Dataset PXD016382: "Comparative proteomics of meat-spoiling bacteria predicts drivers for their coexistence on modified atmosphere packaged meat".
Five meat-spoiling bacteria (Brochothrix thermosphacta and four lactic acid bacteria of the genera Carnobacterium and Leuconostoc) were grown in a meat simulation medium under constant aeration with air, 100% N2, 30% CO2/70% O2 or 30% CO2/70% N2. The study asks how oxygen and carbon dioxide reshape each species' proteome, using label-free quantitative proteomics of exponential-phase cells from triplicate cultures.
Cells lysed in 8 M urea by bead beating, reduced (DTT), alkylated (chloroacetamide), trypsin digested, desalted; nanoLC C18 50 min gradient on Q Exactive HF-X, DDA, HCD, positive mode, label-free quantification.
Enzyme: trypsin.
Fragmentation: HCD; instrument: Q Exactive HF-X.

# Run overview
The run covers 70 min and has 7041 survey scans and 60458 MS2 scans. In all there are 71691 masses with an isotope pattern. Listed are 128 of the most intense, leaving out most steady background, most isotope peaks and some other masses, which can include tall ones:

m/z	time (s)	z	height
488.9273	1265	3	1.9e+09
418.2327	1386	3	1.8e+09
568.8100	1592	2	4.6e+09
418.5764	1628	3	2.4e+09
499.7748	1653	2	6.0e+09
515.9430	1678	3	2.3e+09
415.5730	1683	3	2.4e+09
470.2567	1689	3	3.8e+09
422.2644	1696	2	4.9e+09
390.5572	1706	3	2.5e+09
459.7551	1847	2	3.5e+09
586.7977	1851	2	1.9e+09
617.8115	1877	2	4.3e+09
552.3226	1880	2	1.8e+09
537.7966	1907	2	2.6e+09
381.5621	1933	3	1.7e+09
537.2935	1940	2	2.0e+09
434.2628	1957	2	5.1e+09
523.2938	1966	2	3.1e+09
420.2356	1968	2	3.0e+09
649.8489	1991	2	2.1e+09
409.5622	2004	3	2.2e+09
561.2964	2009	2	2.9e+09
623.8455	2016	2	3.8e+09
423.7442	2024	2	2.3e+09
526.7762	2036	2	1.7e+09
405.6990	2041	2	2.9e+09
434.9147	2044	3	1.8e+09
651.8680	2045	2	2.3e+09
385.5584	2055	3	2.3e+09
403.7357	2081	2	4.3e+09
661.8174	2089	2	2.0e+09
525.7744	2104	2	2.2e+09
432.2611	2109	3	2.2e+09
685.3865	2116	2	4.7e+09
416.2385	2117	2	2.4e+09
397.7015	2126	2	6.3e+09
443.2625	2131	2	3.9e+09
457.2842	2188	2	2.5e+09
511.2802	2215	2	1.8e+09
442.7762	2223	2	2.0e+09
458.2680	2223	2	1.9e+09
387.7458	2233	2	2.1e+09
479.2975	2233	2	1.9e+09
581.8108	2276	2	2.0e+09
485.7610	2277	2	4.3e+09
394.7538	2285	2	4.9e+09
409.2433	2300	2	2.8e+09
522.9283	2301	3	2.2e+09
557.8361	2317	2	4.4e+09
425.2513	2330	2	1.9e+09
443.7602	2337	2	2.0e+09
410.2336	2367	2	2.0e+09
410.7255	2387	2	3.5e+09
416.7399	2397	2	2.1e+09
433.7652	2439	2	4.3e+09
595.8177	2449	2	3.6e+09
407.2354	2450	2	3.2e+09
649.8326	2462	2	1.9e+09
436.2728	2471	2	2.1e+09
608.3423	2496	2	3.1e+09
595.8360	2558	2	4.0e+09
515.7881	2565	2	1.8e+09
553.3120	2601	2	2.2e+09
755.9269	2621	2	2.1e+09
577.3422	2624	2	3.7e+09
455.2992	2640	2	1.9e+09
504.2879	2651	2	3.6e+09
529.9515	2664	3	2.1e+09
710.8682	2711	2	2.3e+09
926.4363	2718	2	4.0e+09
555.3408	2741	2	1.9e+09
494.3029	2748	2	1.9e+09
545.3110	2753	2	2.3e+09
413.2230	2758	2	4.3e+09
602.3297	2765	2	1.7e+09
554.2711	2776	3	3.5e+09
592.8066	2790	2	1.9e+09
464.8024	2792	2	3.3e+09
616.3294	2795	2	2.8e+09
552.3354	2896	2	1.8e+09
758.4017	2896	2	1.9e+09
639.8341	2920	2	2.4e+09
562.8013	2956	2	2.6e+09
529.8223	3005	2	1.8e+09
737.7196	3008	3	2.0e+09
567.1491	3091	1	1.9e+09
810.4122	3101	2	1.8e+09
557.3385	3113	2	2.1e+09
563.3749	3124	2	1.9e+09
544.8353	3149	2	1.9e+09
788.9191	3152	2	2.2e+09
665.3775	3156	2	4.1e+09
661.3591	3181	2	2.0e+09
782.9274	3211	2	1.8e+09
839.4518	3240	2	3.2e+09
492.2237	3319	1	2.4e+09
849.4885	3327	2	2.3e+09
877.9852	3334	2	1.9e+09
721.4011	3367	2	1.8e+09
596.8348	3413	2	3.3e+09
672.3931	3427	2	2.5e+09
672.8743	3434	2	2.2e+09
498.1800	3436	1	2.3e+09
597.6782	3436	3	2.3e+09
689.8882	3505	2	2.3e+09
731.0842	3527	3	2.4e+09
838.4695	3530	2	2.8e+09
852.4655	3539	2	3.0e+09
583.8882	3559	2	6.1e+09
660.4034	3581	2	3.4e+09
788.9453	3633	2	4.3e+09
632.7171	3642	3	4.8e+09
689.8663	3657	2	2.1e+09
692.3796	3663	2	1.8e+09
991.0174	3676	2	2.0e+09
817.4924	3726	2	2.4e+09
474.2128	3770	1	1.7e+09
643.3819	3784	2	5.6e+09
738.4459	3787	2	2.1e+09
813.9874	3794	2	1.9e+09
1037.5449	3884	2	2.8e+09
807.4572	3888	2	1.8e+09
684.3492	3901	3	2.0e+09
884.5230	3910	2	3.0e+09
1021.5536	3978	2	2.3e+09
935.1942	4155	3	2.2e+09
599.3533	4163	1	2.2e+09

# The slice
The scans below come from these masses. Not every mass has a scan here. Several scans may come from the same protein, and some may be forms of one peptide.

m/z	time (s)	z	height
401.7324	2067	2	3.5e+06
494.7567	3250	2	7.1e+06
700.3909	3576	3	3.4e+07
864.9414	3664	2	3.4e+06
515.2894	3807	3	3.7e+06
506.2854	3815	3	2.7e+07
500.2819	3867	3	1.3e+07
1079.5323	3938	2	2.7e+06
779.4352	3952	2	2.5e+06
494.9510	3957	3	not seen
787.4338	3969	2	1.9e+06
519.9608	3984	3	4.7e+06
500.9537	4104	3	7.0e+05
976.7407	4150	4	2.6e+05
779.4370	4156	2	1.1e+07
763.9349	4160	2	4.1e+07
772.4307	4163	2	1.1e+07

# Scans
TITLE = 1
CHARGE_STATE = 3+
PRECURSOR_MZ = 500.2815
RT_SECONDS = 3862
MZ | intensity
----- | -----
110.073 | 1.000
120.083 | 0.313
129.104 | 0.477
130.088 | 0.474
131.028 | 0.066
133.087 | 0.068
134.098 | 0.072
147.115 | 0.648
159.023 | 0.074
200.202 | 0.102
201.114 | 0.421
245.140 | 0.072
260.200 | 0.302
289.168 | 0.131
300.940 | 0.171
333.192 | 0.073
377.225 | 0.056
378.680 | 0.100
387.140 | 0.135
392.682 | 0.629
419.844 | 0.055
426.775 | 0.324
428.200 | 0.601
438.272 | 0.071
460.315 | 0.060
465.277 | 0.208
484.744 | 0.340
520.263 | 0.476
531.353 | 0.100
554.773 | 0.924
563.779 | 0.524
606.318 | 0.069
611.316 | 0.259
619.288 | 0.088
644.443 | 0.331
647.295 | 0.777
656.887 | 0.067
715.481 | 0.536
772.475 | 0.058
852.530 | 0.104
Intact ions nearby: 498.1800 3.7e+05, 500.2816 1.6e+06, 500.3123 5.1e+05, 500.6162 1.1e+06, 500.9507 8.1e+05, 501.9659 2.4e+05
Explained peaks:
ion	m/z
imm H	110.073
imm F	120.083
y1-H2O	129.104
y1-NH3	130.088
y1	147.115
y2	260.200
b4	387.140
b7++	392.682
y8++	426.775
b8++	428.200
y4	460.315
b9++	484.744
b10++	520.263
y5	531.353
b11-H2O++	554.773
b11++	563.779
b12-H2O++	611.316
y6	644.443
b6	647.295
y7	715.481
Top hit: M(ox)GAE(-h2o)IFHALASILK (confidence 85%)

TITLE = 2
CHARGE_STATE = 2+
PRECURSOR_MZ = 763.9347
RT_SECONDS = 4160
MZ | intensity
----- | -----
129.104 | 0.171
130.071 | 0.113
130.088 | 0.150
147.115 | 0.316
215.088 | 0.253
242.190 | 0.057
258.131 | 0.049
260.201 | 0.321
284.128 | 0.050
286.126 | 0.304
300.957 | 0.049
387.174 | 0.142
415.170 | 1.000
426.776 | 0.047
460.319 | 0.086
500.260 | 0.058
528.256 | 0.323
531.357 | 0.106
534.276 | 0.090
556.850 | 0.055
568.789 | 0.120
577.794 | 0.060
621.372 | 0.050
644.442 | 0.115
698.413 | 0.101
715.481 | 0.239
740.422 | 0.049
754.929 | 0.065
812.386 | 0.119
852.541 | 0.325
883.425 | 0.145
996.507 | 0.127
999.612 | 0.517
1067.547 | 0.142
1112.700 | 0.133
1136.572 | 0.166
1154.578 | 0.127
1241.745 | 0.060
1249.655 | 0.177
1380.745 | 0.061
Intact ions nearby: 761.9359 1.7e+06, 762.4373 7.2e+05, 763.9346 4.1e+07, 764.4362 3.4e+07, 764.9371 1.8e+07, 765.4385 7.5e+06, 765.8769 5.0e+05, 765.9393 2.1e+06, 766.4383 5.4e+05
Relative to scan 1, the neutral mass is about 28.03 Da heavier. Recurring here: scan 1's y1, y2, y4, y5, y6, y7 and y8++. Moved by the same mass, divided by the ion's charge: scan 1's b4 to 415.170, b10++ to 534.276, b11++ to 577.794.
Explained peaks:
ion	m/z
y1-H2O	129.104
a1	130.071
y1-NH3	130.088
y1	147.115
b2	215.088
y2-H2O	242.190
a3	258.131
y2	260.201
b3	286.126
a4	387.174
b4	415.170
y8++	426.776
y4	460.319
a5	500.260
b5	528.256
y5	531.357
b10++	534.276
y10++	556.850
b11-H2O++	568.789
b11++	577.794
y11++	621.372
y6	644.442
y7	715.481
prec-H2O++	754.929
b7	812.386
y8	852.541
b8	883.425
b9	996.507
y9	999.612
b10	1067.547
y10	1112.700
b11-H2O	1136.572
b11	1154.578
y11	1241.745
b12-H2O	1249.655
b13	1380.745
Top hit: (+26)-MGAEIFHALASILK (confidence 70%)

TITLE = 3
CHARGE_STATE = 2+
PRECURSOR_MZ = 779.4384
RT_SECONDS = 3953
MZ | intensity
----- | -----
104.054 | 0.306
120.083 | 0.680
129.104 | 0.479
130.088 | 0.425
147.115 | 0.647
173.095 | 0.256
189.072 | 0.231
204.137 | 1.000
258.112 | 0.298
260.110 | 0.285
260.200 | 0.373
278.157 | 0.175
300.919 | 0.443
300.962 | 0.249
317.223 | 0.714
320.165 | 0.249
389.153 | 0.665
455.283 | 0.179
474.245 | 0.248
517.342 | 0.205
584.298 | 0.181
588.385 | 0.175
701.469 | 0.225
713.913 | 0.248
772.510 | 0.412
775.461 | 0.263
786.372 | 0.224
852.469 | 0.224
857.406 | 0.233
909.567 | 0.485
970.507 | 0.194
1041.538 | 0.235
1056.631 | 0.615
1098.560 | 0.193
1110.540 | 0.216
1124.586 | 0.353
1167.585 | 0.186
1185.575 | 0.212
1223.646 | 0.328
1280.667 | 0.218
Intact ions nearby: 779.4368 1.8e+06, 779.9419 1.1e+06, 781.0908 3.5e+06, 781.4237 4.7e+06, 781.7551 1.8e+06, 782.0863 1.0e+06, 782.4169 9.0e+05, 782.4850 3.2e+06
Explained peaks: no ion series assigned
Top hit: no confident match

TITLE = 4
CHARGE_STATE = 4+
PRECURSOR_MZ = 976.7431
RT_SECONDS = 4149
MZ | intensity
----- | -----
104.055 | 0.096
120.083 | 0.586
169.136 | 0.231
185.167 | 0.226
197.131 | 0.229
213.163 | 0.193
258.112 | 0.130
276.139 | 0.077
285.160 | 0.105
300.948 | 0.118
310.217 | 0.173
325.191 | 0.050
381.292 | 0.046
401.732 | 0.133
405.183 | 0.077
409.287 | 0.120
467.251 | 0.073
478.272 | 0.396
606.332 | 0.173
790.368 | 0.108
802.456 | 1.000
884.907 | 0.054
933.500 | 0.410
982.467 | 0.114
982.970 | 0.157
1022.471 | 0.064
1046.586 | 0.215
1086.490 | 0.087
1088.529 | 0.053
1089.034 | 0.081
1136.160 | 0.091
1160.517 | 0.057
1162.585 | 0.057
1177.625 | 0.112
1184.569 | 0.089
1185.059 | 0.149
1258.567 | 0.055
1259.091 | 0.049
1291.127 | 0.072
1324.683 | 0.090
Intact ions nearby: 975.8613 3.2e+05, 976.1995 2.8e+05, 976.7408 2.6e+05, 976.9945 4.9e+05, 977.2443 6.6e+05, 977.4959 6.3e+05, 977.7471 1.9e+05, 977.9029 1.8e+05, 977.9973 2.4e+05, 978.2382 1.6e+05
Explained peaks:
ion	m/z
imm M	104.055
imm F	120.083
internal PV-CO	169.136
a2	185.167
internal PV	197.131
b2	213.163
internal QE	258.112
internal FQ	276.139
internal ING	285.160
b3	310.217
internal PVGA	325.191
a4	381.292
y8++	401.732
internal FQE	405.183
b4	409.287
y9++	467.251
y4	478.272
y6	606.332
y8	802.456
y9	933.500
y10	1046.586
y11	1177.625
Top hit: VLPVPMMNIINGGSHADNSIDFQEFMIMPVGAPSFK (confidence 90%)

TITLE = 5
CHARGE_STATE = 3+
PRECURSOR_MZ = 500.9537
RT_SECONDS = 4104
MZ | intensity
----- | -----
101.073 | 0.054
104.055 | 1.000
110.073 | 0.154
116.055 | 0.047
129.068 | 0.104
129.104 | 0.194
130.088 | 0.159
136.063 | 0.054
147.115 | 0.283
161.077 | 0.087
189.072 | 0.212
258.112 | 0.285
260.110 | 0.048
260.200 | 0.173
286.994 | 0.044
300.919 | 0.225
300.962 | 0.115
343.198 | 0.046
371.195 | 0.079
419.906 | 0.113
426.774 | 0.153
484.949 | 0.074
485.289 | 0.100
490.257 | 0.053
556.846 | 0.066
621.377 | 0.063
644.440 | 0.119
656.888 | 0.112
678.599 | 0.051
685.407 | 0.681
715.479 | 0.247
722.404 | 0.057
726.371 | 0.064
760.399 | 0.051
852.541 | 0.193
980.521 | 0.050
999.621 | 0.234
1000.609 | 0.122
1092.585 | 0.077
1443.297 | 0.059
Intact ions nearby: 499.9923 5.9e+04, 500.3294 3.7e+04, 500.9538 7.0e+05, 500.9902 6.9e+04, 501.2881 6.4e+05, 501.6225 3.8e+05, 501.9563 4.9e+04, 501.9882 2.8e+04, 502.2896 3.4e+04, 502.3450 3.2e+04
Compared with scan 1, this peptide measures about 2.02 Da heavier. Recurring here: scan 1's y1, y2, y6, y7 and y8++.
Explained peaks:
ion	m/z
internal GA-CO	101.073
imm M	104.055
imm H	110.073
internal GA	129.068
y1-H2O	129.104
y1-NH3	130.088
y1	147.115
a2	161.077
b2	189.072
internal GAE	258.112
b3	260.110
y2	260.200
internal GAEI	371.195
y8++	426.774
y10++	556.846
y11++	621.377
y6	644.440
y12++	656.888
y13++	685.407
y7	715.479
y8	852.541
y9	999.621
Top hit: MGAEIFHALASILK (confidence 99%)

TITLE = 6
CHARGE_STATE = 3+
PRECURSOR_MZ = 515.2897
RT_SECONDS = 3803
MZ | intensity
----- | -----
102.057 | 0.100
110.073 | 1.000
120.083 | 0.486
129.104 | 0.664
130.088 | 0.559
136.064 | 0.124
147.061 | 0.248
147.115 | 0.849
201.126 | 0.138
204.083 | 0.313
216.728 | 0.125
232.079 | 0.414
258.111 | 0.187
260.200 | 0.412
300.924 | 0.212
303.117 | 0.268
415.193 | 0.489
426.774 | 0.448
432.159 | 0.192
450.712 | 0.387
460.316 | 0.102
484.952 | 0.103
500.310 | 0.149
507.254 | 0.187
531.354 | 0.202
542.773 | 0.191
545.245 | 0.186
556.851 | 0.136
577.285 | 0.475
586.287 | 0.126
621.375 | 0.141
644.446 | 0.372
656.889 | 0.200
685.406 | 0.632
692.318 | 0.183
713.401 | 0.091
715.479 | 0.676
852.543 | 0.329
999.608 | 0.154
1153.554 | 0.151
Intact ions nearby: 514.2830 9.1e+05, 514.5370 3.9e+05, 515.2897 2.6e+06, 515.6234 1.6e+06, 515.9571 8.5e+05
Compared with scan 5, this peptide measures about 43.01 Da heavier. The peaks in common include that scan's y7, y8, y8++, y9, y10++, y11++, y12++ and y13++. Moved by the same mass: that scan's b2 to 232.079, b3 to 303.117.
Explained peaks:
ion	m/z
imm E	102.057
imm H	110.073
imm F	120.083
y1-H2O	129.104
y1-NH3	130.088
a1	147.061
y1	147.115
internal SI	201.126
a2	204.083
b2	232.079
internal GAE	258.111
y2	260.200
b3	303.117
b7++	415.193
y8++	426.774
b4	432.159
b8++	450.712
y4	460.316
y9++	500.310
b9++	507.254
y5	531.354
b10++	542.773
b5	545.245
y10++	556.851
b11-H2O++	577.285
b11++	586.287
y11++	621.375
y6	644.446
y12++	656.889
y13++	685.406
b6	692.318
y7	715.479
y8	852.543
y9	999.608
b11-H2O	1153.554
Top hit: (carb)-MGAEIFHALASILK (confidence 70%)

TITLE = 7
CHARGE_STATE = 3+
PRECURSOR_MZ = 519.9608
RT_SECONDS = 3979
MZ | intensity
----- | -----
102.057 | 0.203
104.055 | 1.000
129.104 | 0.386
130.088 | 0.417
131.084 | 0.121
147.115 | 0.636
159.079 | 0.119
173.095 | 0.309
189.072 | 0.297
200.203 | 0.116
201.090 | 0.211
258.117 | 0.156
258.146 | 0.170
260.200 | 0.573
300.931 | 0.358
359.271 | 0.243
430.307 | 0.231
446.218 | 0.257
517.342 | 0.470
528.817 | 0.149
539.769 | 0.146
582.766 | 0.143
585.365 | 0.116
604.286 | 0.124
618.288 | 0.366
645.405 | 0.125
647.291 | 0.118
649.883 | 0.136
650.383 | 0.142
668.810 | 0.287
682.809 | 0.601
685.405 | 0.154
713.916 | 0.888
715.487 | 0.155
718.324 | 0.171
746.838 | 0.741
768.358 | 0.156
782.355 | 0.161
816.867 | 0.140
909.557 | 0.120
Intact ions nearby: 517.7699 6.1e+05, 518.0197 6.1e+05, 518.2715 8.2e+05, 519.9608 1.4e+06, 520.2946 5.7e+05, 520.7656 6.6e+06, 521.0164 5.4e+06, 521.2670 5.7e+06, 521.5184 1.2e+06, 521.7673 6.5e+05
Explained peaks: no ion series assigned
Top hit: none found

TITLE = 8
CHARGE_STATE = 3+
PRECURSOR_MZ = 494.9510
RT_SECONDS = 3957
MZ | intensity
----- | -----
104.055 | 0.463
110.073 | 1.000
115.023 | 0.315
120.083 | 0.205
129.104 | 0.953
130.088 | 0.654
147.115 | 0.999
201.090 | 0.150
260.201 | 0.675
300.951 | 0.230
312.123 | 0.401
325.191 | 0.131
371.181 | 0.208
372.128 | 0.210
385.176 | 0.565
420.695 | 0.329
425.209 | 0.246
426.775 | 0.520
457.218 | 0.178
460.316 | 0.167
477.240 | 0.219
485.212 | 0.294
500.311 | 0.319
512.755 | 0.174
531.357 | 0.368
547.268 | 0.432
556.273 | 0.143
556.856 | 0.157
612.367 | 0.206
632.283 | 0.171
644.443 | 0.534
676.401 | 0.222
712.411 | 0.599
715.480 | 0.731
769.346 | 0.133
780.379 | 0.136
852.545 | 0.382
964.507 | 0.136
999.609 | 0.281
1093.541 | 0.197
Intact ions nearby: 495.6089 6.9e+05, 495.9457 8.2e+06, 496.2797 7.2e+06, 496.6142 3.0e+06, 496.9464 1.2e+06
Against scan 1, the neutral mass is about 15.99 Da lighter. Recurring here: that scan's y1, y2, y4, y5, y6, y7 and y8++.
Explained peaks:
ion	m/z
imm M	104.055
imm H	110.073
imm F	120.083
y1-H2O	129.104
y1-NH3	130.088
y1	147.115
y2	260.201
y8++	426.775
y4	460.316
y9++	500.311
y5	531.357
y10++	556.856
y11++	612.367
y6	644.443
y13++	676.401
y7	715.480
y8	852.545
y9	999.609
Top hit: MGAE(-h2o)IFHALASILK (confidence 90%)

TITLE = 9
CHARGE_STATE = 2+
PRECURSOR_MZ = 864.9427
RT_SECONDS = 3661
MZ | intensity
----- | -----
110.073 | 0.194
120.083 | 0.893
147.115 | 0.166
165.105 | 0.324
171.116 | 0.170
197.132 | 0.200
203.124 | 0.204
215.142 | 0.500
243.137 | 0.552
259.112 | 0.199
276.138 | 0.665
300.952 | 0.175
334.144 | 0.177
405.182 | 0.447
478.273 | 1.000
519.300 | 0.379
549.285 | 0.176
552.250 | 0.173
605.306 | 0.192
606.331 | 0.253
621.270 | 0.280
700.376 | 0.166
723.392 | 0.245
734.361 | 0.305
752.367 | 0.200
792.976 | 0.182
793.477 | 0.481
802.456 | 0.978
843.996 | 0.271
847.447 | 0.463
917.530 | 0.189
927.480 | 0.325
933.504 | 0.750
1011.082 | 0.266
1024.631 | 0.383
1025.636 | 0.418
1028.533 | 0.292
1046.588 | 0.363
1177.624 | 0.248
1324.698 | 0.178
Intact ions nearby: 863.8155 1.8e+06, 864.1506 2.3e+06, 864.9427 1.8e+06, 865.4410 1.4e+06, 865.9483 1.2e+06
Compared with scan 4, the neutral mass is about 2175.07 Da lighter. Recurring here: that scan's y4, y6, y8, y9, y10 and y11.
Explained peaks:
ion	m/z
imm F	120.083
y1	147.115
internal PV	197.132
b2-NH3	259.112
b2	276.138
b3	405.182
y4	478.273
b4	552.250
y6	606.331
y8	802.456
y9	933.504
y10	1046.588
y11	1177.624
y12	1324.698
Top hit: FQEFMIMPVGAPSFK (confidence 99%)

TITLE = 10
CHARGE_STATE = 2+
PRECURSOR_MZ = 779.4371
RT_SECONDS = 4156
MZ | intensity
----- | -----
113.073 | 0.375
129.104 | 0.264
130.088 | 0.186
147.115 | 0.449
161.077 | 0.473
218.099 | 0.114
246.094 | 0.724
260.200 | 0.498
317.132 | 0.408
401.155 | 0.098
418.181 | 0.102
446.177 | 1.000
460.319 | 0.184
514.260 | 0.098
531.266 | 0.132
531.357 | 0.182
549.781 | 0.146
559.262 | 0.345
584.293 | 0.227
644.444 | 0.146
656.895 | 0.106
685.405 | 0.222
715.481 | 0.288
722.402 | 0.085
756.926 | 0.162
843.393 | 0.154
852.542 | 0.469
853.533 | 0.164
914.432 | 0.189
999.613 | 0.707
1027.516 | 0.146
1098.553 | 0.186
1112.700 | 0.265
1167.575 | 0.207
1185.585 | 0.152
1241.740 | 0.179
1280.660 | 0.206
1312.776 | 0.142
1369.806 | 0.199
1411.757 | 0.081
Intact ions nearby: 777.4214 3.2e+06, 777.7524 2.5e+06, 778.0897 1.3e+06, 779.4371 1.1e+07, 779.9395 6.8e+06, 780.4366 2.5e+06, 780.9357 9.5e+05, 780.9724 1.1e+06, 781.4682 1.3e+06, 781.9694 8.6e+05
Against scan 5, the neutral mass is about 57.02 Da heavier. Shared peaks include that scan's y1, y2, y6, y7, y8, y9, y12++ and y13++. Moved by the same mass: that scan's b2 to 246.094, b3 to 317.132.
Explained peaks:
ion	m/z
y1-H2O	129.104
y1-NH3	130.088
y1	147.115
a1	161.077
a2	218.099
b2	246.094
y2	260.200
b3	317.132
a4	418.181
b4	446.177
y4	460.319
b9++	514.260
a5	531.266
y5	531.357
b10++	549.781
b5	559.262
b11-H2O++	584.293
y6	644.444
y12++	656.895
y13++	685.405
y7	715.481
b7	843.393
y8	852.542
b8	914.432
y9	999.613
b9	1027.516
b10	1098.553
y10	1112.700
b11-H2O	1167.575
b11	1185.585
y11	1241.740
b12-H2O	1280.660
y12	1312.776
y13	1369.806
b13	1411.757
Top hit: (cam)-MGAEIFHALASILK (confidence 85%)

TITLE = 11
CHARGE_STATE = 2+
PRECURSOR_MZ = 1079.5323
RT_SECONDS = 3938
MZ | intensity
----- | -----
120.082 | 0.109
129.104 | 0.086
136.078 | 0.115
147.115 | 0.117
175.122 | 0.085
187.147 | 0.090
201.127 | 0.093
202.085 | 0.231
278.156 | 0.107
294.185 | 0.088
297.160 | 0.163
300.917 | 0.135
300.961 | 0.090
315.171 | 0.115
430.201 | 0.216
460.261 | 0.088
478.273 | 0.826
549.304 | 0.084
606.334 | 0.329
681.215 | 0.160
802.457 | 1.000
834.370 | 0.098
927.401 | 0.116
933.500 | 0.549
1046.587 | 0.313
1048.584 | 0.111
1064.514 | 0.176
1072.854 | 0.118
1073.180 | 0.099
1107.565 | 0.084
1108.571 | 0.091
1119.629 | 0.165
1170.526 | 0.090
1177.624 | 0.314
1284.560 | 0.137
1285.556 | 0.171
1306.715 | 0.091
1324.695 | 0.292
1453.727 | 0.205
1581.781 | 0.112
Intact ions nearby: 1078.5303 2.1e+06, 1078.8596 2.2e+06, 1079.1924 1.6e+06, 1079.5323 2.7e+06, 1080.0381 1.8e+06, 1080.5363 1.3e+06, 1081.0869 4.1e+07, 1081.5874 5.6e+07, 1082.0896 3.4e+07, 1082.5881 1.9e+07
Relative to scan 9, this peptide measures about 429.18 Da heavier. The peaks in common include that scan's y1, y4, y6, y8, y9, y10, y11 and y12. Shifted by that mass: that scan's b3 to 834.370 (b7 here).
Explained peaks:
ion	m/z
imm F	120.082
y1-H2O	129.104
y1	147.115
internal SI	201.127
b2	202.085
y2	294.185
b3-H2O	297.160
b3	315.171
b4	430.201
y4-H2O	460.261
y4	478.273
y5	549.304
y6	606.334
y8	802.457
b7	834.370
y9	933.500
y10	1046.587
y11	1177.624
y12	1324.695
y13	1453.727
y14	1581.781
Top hit: NSIDFQEFMIMPVGAPSFK (confidence 99%)

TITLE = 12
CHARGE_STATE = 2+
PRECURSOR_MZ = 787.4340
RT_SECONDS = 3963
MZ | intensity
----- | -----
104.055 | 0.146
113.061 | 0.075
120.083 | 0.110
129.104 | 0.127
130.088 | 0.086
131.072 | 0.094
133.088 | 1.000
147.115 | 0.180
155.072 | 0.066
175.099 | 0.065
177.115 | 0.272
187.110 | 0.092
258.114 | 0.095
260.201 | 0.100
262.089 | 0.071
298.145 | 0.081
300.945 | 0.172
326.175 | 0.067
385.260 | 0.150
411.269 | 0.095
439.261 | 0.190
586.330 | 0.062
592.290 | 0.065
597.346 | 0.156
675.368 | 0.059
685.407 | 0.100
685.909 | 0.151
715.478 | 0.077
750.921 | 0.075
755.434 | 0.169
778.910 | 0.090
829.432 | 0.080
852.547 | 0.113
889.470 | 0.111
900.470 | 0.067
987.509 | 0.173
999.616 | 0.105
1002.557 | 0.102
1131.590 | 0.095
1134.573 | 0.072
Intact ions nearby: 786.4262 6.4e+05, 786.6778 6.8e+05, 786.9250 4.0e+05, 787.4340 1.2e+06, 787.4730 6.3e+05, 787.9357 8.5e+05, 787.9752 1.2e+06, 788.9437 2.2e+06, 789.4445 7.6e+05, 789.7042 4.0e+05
Compared with scan 10, this peptide measures about 15.99 Da heavier. The peaks in common include that scan's y1, y2, y7, y8, y9 and y13++. Moved by the same mass: scan 10's b2 to 262.089.
Explained peaks:
ion	m/z
imm M	104.055
imm F	120.083
y1-H2O	129.104
y1-NH3	130.088
y1	147.115
internal GAE	258.114
y2	260.201
b2	262.089
b11-H2O++	592.290
y13++	685.407
y13++ iso1	685.909
y7	715.478
prec-CH4SO++	755.434
prec-NH3++	778.910
y8	852.547
y9	999.616
Top hit: (cam)-M(ox)GAEIFHALASILK (confidence 90%)

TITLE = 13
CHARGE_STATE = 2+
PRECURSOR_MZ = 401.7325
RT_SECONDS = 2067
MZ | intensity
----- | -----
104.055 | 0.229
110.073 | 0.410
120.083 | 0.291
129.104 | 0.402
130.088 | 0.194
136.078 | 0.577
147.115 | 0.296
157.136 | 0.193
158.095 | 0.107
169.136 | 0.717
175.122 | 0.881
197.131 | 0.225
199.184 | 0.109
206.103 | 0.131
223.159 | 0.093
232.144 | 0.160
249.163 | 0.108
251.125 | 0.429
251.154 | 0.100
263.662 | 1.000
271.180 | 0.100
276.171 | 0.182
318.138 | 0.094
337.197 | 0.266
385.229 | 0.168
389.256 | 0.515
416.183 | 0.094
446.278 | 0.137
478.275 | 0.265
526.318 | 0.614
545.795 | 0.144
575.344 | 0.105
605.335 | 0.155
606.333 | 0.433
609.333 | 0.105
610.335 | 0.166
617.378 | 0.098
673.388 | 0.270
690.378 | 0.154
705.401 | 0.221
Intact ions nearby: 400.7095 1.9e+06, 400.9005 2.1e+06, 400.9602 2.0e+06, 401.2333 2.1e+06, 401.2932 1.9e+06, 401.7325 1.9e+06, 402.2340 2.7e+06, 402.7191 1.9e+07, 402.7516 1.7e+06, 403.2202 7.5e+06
Relative to scan 9, the neutral mass is about 926.42 Da lighter. Recurring here: scan 9's y1, y4 and y6.
Explained peaks:
ion	m/z
imm F	120.083
y1-H2O	129.104
y1-NH3	130.088
y1	147.115
a2	169.136
b2	197.131
y4	478.275
y6	606.333
y7	705.401
Top hit: PVGAPSFK (confidence 98%)

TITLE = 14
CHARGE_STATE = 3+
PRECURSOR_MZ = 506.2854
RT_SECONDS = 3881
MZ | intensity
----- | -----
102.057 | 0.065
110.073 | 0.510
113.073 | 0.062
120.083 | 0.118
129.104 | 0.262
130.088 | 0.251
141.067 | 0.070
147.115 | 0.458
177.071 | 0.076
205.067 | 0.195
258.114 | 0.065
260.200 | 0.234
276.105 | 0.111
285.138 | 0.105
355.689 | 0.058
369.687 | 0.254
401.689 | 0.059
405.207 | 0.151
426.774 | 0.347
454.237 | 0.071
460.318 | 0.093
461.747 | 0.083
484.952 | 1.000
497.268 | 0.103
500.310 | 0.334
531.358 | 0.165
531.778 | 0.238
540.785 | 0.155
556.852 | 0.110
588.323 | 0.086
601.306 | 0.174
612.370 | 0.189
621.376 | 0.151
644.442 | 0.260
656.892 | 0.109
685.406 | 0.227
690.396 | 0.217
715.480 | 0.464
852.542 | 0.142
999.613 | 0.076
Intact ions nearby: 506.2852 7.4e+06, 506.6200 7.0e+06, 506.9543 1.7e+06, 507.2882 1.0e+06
Relative to scan 12, the neutral mass is about 57.02 Da lighter. Shared peaks include that scan's y1, y2, y7, y8, y9 and y13++. Moved by the same mass: scan 12's b2 to 205.067.
Explained peaks:
ion	m/z
imm E	102.057
imm H	110.073
imm F	120.083
y1-H2O	129.104
y1-NH3	130.088
b2-CH4SO	141.067
y1	147.115
a2	177.071
b2	205.067
internal GAE	258.114
y2	260.200
b3	276.105
internal FH	285.138
b7++	401.689
y8++	426.774
b5-CH4SO	454.237
y4	460.318
prec-CH4SO+++	484.952
y9++	500.310
y5	531.358
y10++	556.852
b6-CH4SO	601.306
y11-H2O++	612.370
y11++	621.376
y6	644.442
y12++	656.892
y13++	685.406
y7	715.480
y8	852.542
y9	999.613
Top hit: M(ox)GAEIFHALASILK (confidence 99%)

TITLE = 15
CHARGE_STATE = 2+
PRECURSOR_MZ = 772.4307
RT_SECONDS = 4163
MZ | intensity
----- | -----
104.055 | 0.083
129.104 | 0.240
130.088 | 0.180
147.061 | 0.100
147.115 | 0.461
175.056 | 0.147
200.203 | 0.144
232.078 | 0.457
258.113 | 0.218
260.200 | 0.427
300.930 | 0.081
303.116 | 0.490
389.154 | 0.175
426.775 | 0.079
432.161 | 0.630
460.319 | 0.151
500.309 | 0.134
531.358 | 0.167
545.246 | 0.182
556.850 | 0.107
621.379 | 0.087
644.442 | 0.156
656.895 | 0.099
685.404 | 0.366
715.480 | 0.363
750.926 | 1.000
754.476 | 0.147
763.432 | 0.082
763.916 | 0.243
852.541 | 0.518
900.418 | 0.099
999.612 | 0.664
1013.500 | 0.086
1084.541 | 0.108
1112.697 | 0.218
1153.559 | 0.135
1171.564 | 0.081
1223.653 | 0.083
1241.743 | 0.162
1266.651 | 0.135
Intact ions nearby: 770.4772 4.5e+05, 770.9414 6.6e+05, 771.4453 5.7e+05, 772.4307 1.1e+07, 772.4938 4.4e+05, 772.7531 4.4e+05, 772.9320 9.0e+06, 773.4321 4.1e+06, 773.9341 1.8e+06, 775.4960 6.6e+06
Compared with scan 10, this peptide measures about 14.01 Da lighter. Recurring here: scan 10's y6, y7, y8, y9, y10, y11, y12++ and y13++. Moved by the same mass: scan 10's b2 to 232.078, b3 to 303.116, b4 to 432.161, b5 to 545.246, b8 to 900.418.
Explained peaks:
ion	m/z
imm M	104.055
y1-H2O	129.104
y1-NH3	130.088
a1	147.061
y1	147.115
b1	175.056
b2	232.078
internal GAE	258.113
y2	260.200
b3	303.116
y8++	426.775
b4	432.161
y4	460.319
y9++	500.309
y5	531.358
b5	545.246
y10++	556.850
y11++	621.379
y6	644.442
y12++	656.895
y13++	685.404
y7	715.480
prec-NH3++	763.916
y8	852.541
b8	900.418
y9	999.612
b9	1013.500
b10	1084.541
y10	1112.697
b11-H2O	1153.559
b11	1171.564
y11	1241.743
b12-H2O	1266.651
Top hit: (carb)-MGAEIFHALASILK (confidence 90%)

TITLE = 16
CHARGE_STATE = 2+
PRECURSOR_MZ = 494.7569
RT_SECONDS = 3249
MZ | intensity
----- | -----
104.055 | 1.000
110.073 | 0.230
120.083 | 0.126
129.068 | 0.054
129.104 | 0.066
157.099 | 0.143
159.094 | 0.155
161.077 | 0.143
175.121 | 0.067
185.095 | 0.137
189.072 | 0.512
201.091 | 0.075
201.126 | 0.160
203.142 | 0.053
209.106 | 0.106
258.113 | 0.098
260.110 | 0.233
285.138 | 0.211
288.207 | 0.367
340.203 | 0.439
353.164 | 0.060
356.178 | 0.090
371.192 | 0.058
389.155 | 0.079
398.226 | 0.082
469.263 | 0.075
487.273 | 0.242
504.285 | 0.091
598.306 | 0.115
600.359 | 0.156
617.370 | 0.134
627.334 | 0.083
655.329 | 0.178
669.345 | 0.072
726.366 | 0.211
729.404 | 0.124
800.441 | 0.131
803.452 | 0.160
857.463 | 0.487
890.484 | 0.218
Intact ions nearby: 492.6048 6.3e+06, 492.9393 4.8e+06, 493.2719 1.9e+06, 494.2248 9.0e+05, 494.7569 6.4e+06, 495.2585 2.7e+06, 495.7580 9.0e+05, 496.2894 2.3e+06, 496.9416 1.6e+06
Relative to scan 5, this peptide measures about 512.34 Da lighter. Recurring here: that scan's b2 and b3. Shifted by that mass: scan 5's y7 to 203.142 (y2 here), y8 to 340.203 (y3 here), y9 to 487.273 (y4 here).
Explained peaks:
ion	m/z
imm M	104.055
imm H	110.073
imm F	120.083
internal GA	129.068
a2	161.077
b2	189.072
internal AE	201.091
y2	203.142
internal HA	209.106
internal GAE	258.113
b3	260.110
internal FH	285.138
y3	340.203
internal FHA	356.178
b4	389.155
internal IFH	398.226
y4-H2O	469.263
y4	487.273
y5	600.359
y6	729.404
y7	800.441
y8	857.463
Top hit: MGAEIFHAL (confidence 99%)

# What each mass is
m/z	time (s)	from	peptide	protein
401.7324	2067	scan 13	PVGAPSFK	eno
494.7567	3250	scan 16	MGAEIFHAL	eno
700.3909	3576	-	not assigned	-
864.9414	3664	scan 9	FQEFMIMPVGAPSFK	eno
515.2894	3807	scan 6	(carb)-MGAEIFHALASILK (uncertain)	eno, if the peptide is right
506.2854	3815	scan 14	M(ox)GAEIFHALASILK	eno
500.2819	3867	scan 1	M(ox)GAE(-h2o)IFHALASILK	eno
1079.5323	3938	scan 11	NSIDFQEFMIMPVGAPSFK	eno
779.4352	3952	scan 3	not assigned	-
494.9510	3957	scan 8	MGAE(-h2o)IFHALASILK	eno
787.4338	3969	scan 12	(cam)-M(ox)GAEIFHALASILK	eno
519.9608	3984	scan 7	not assigned	-
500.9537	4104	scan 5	MGAEIFHALASILK	eno
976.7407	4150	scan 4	VLPVPMMNIINGGSHADNSIDFQEFMIMPVGAPSFK	eno
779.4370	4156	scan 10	(cam)-MGAEIFHALASILK	eno
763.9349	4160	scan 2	(+26)-MGAEIFHALASILK (uncertain)	eno, if the peptide is right
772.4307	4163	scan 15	(carb)-MGAEIFHALASILK	eno

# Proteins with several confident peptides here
- Scans 1, 4, 5, 8, 9, 10, 11, 12, 13, 14, 15 and 16: 6 peptides of Enolase (eno, A0A1D2K5L8). These scans cover residues 141-176 and 181-194 of its 431 residues. Scans 2 and 6 may belong here too.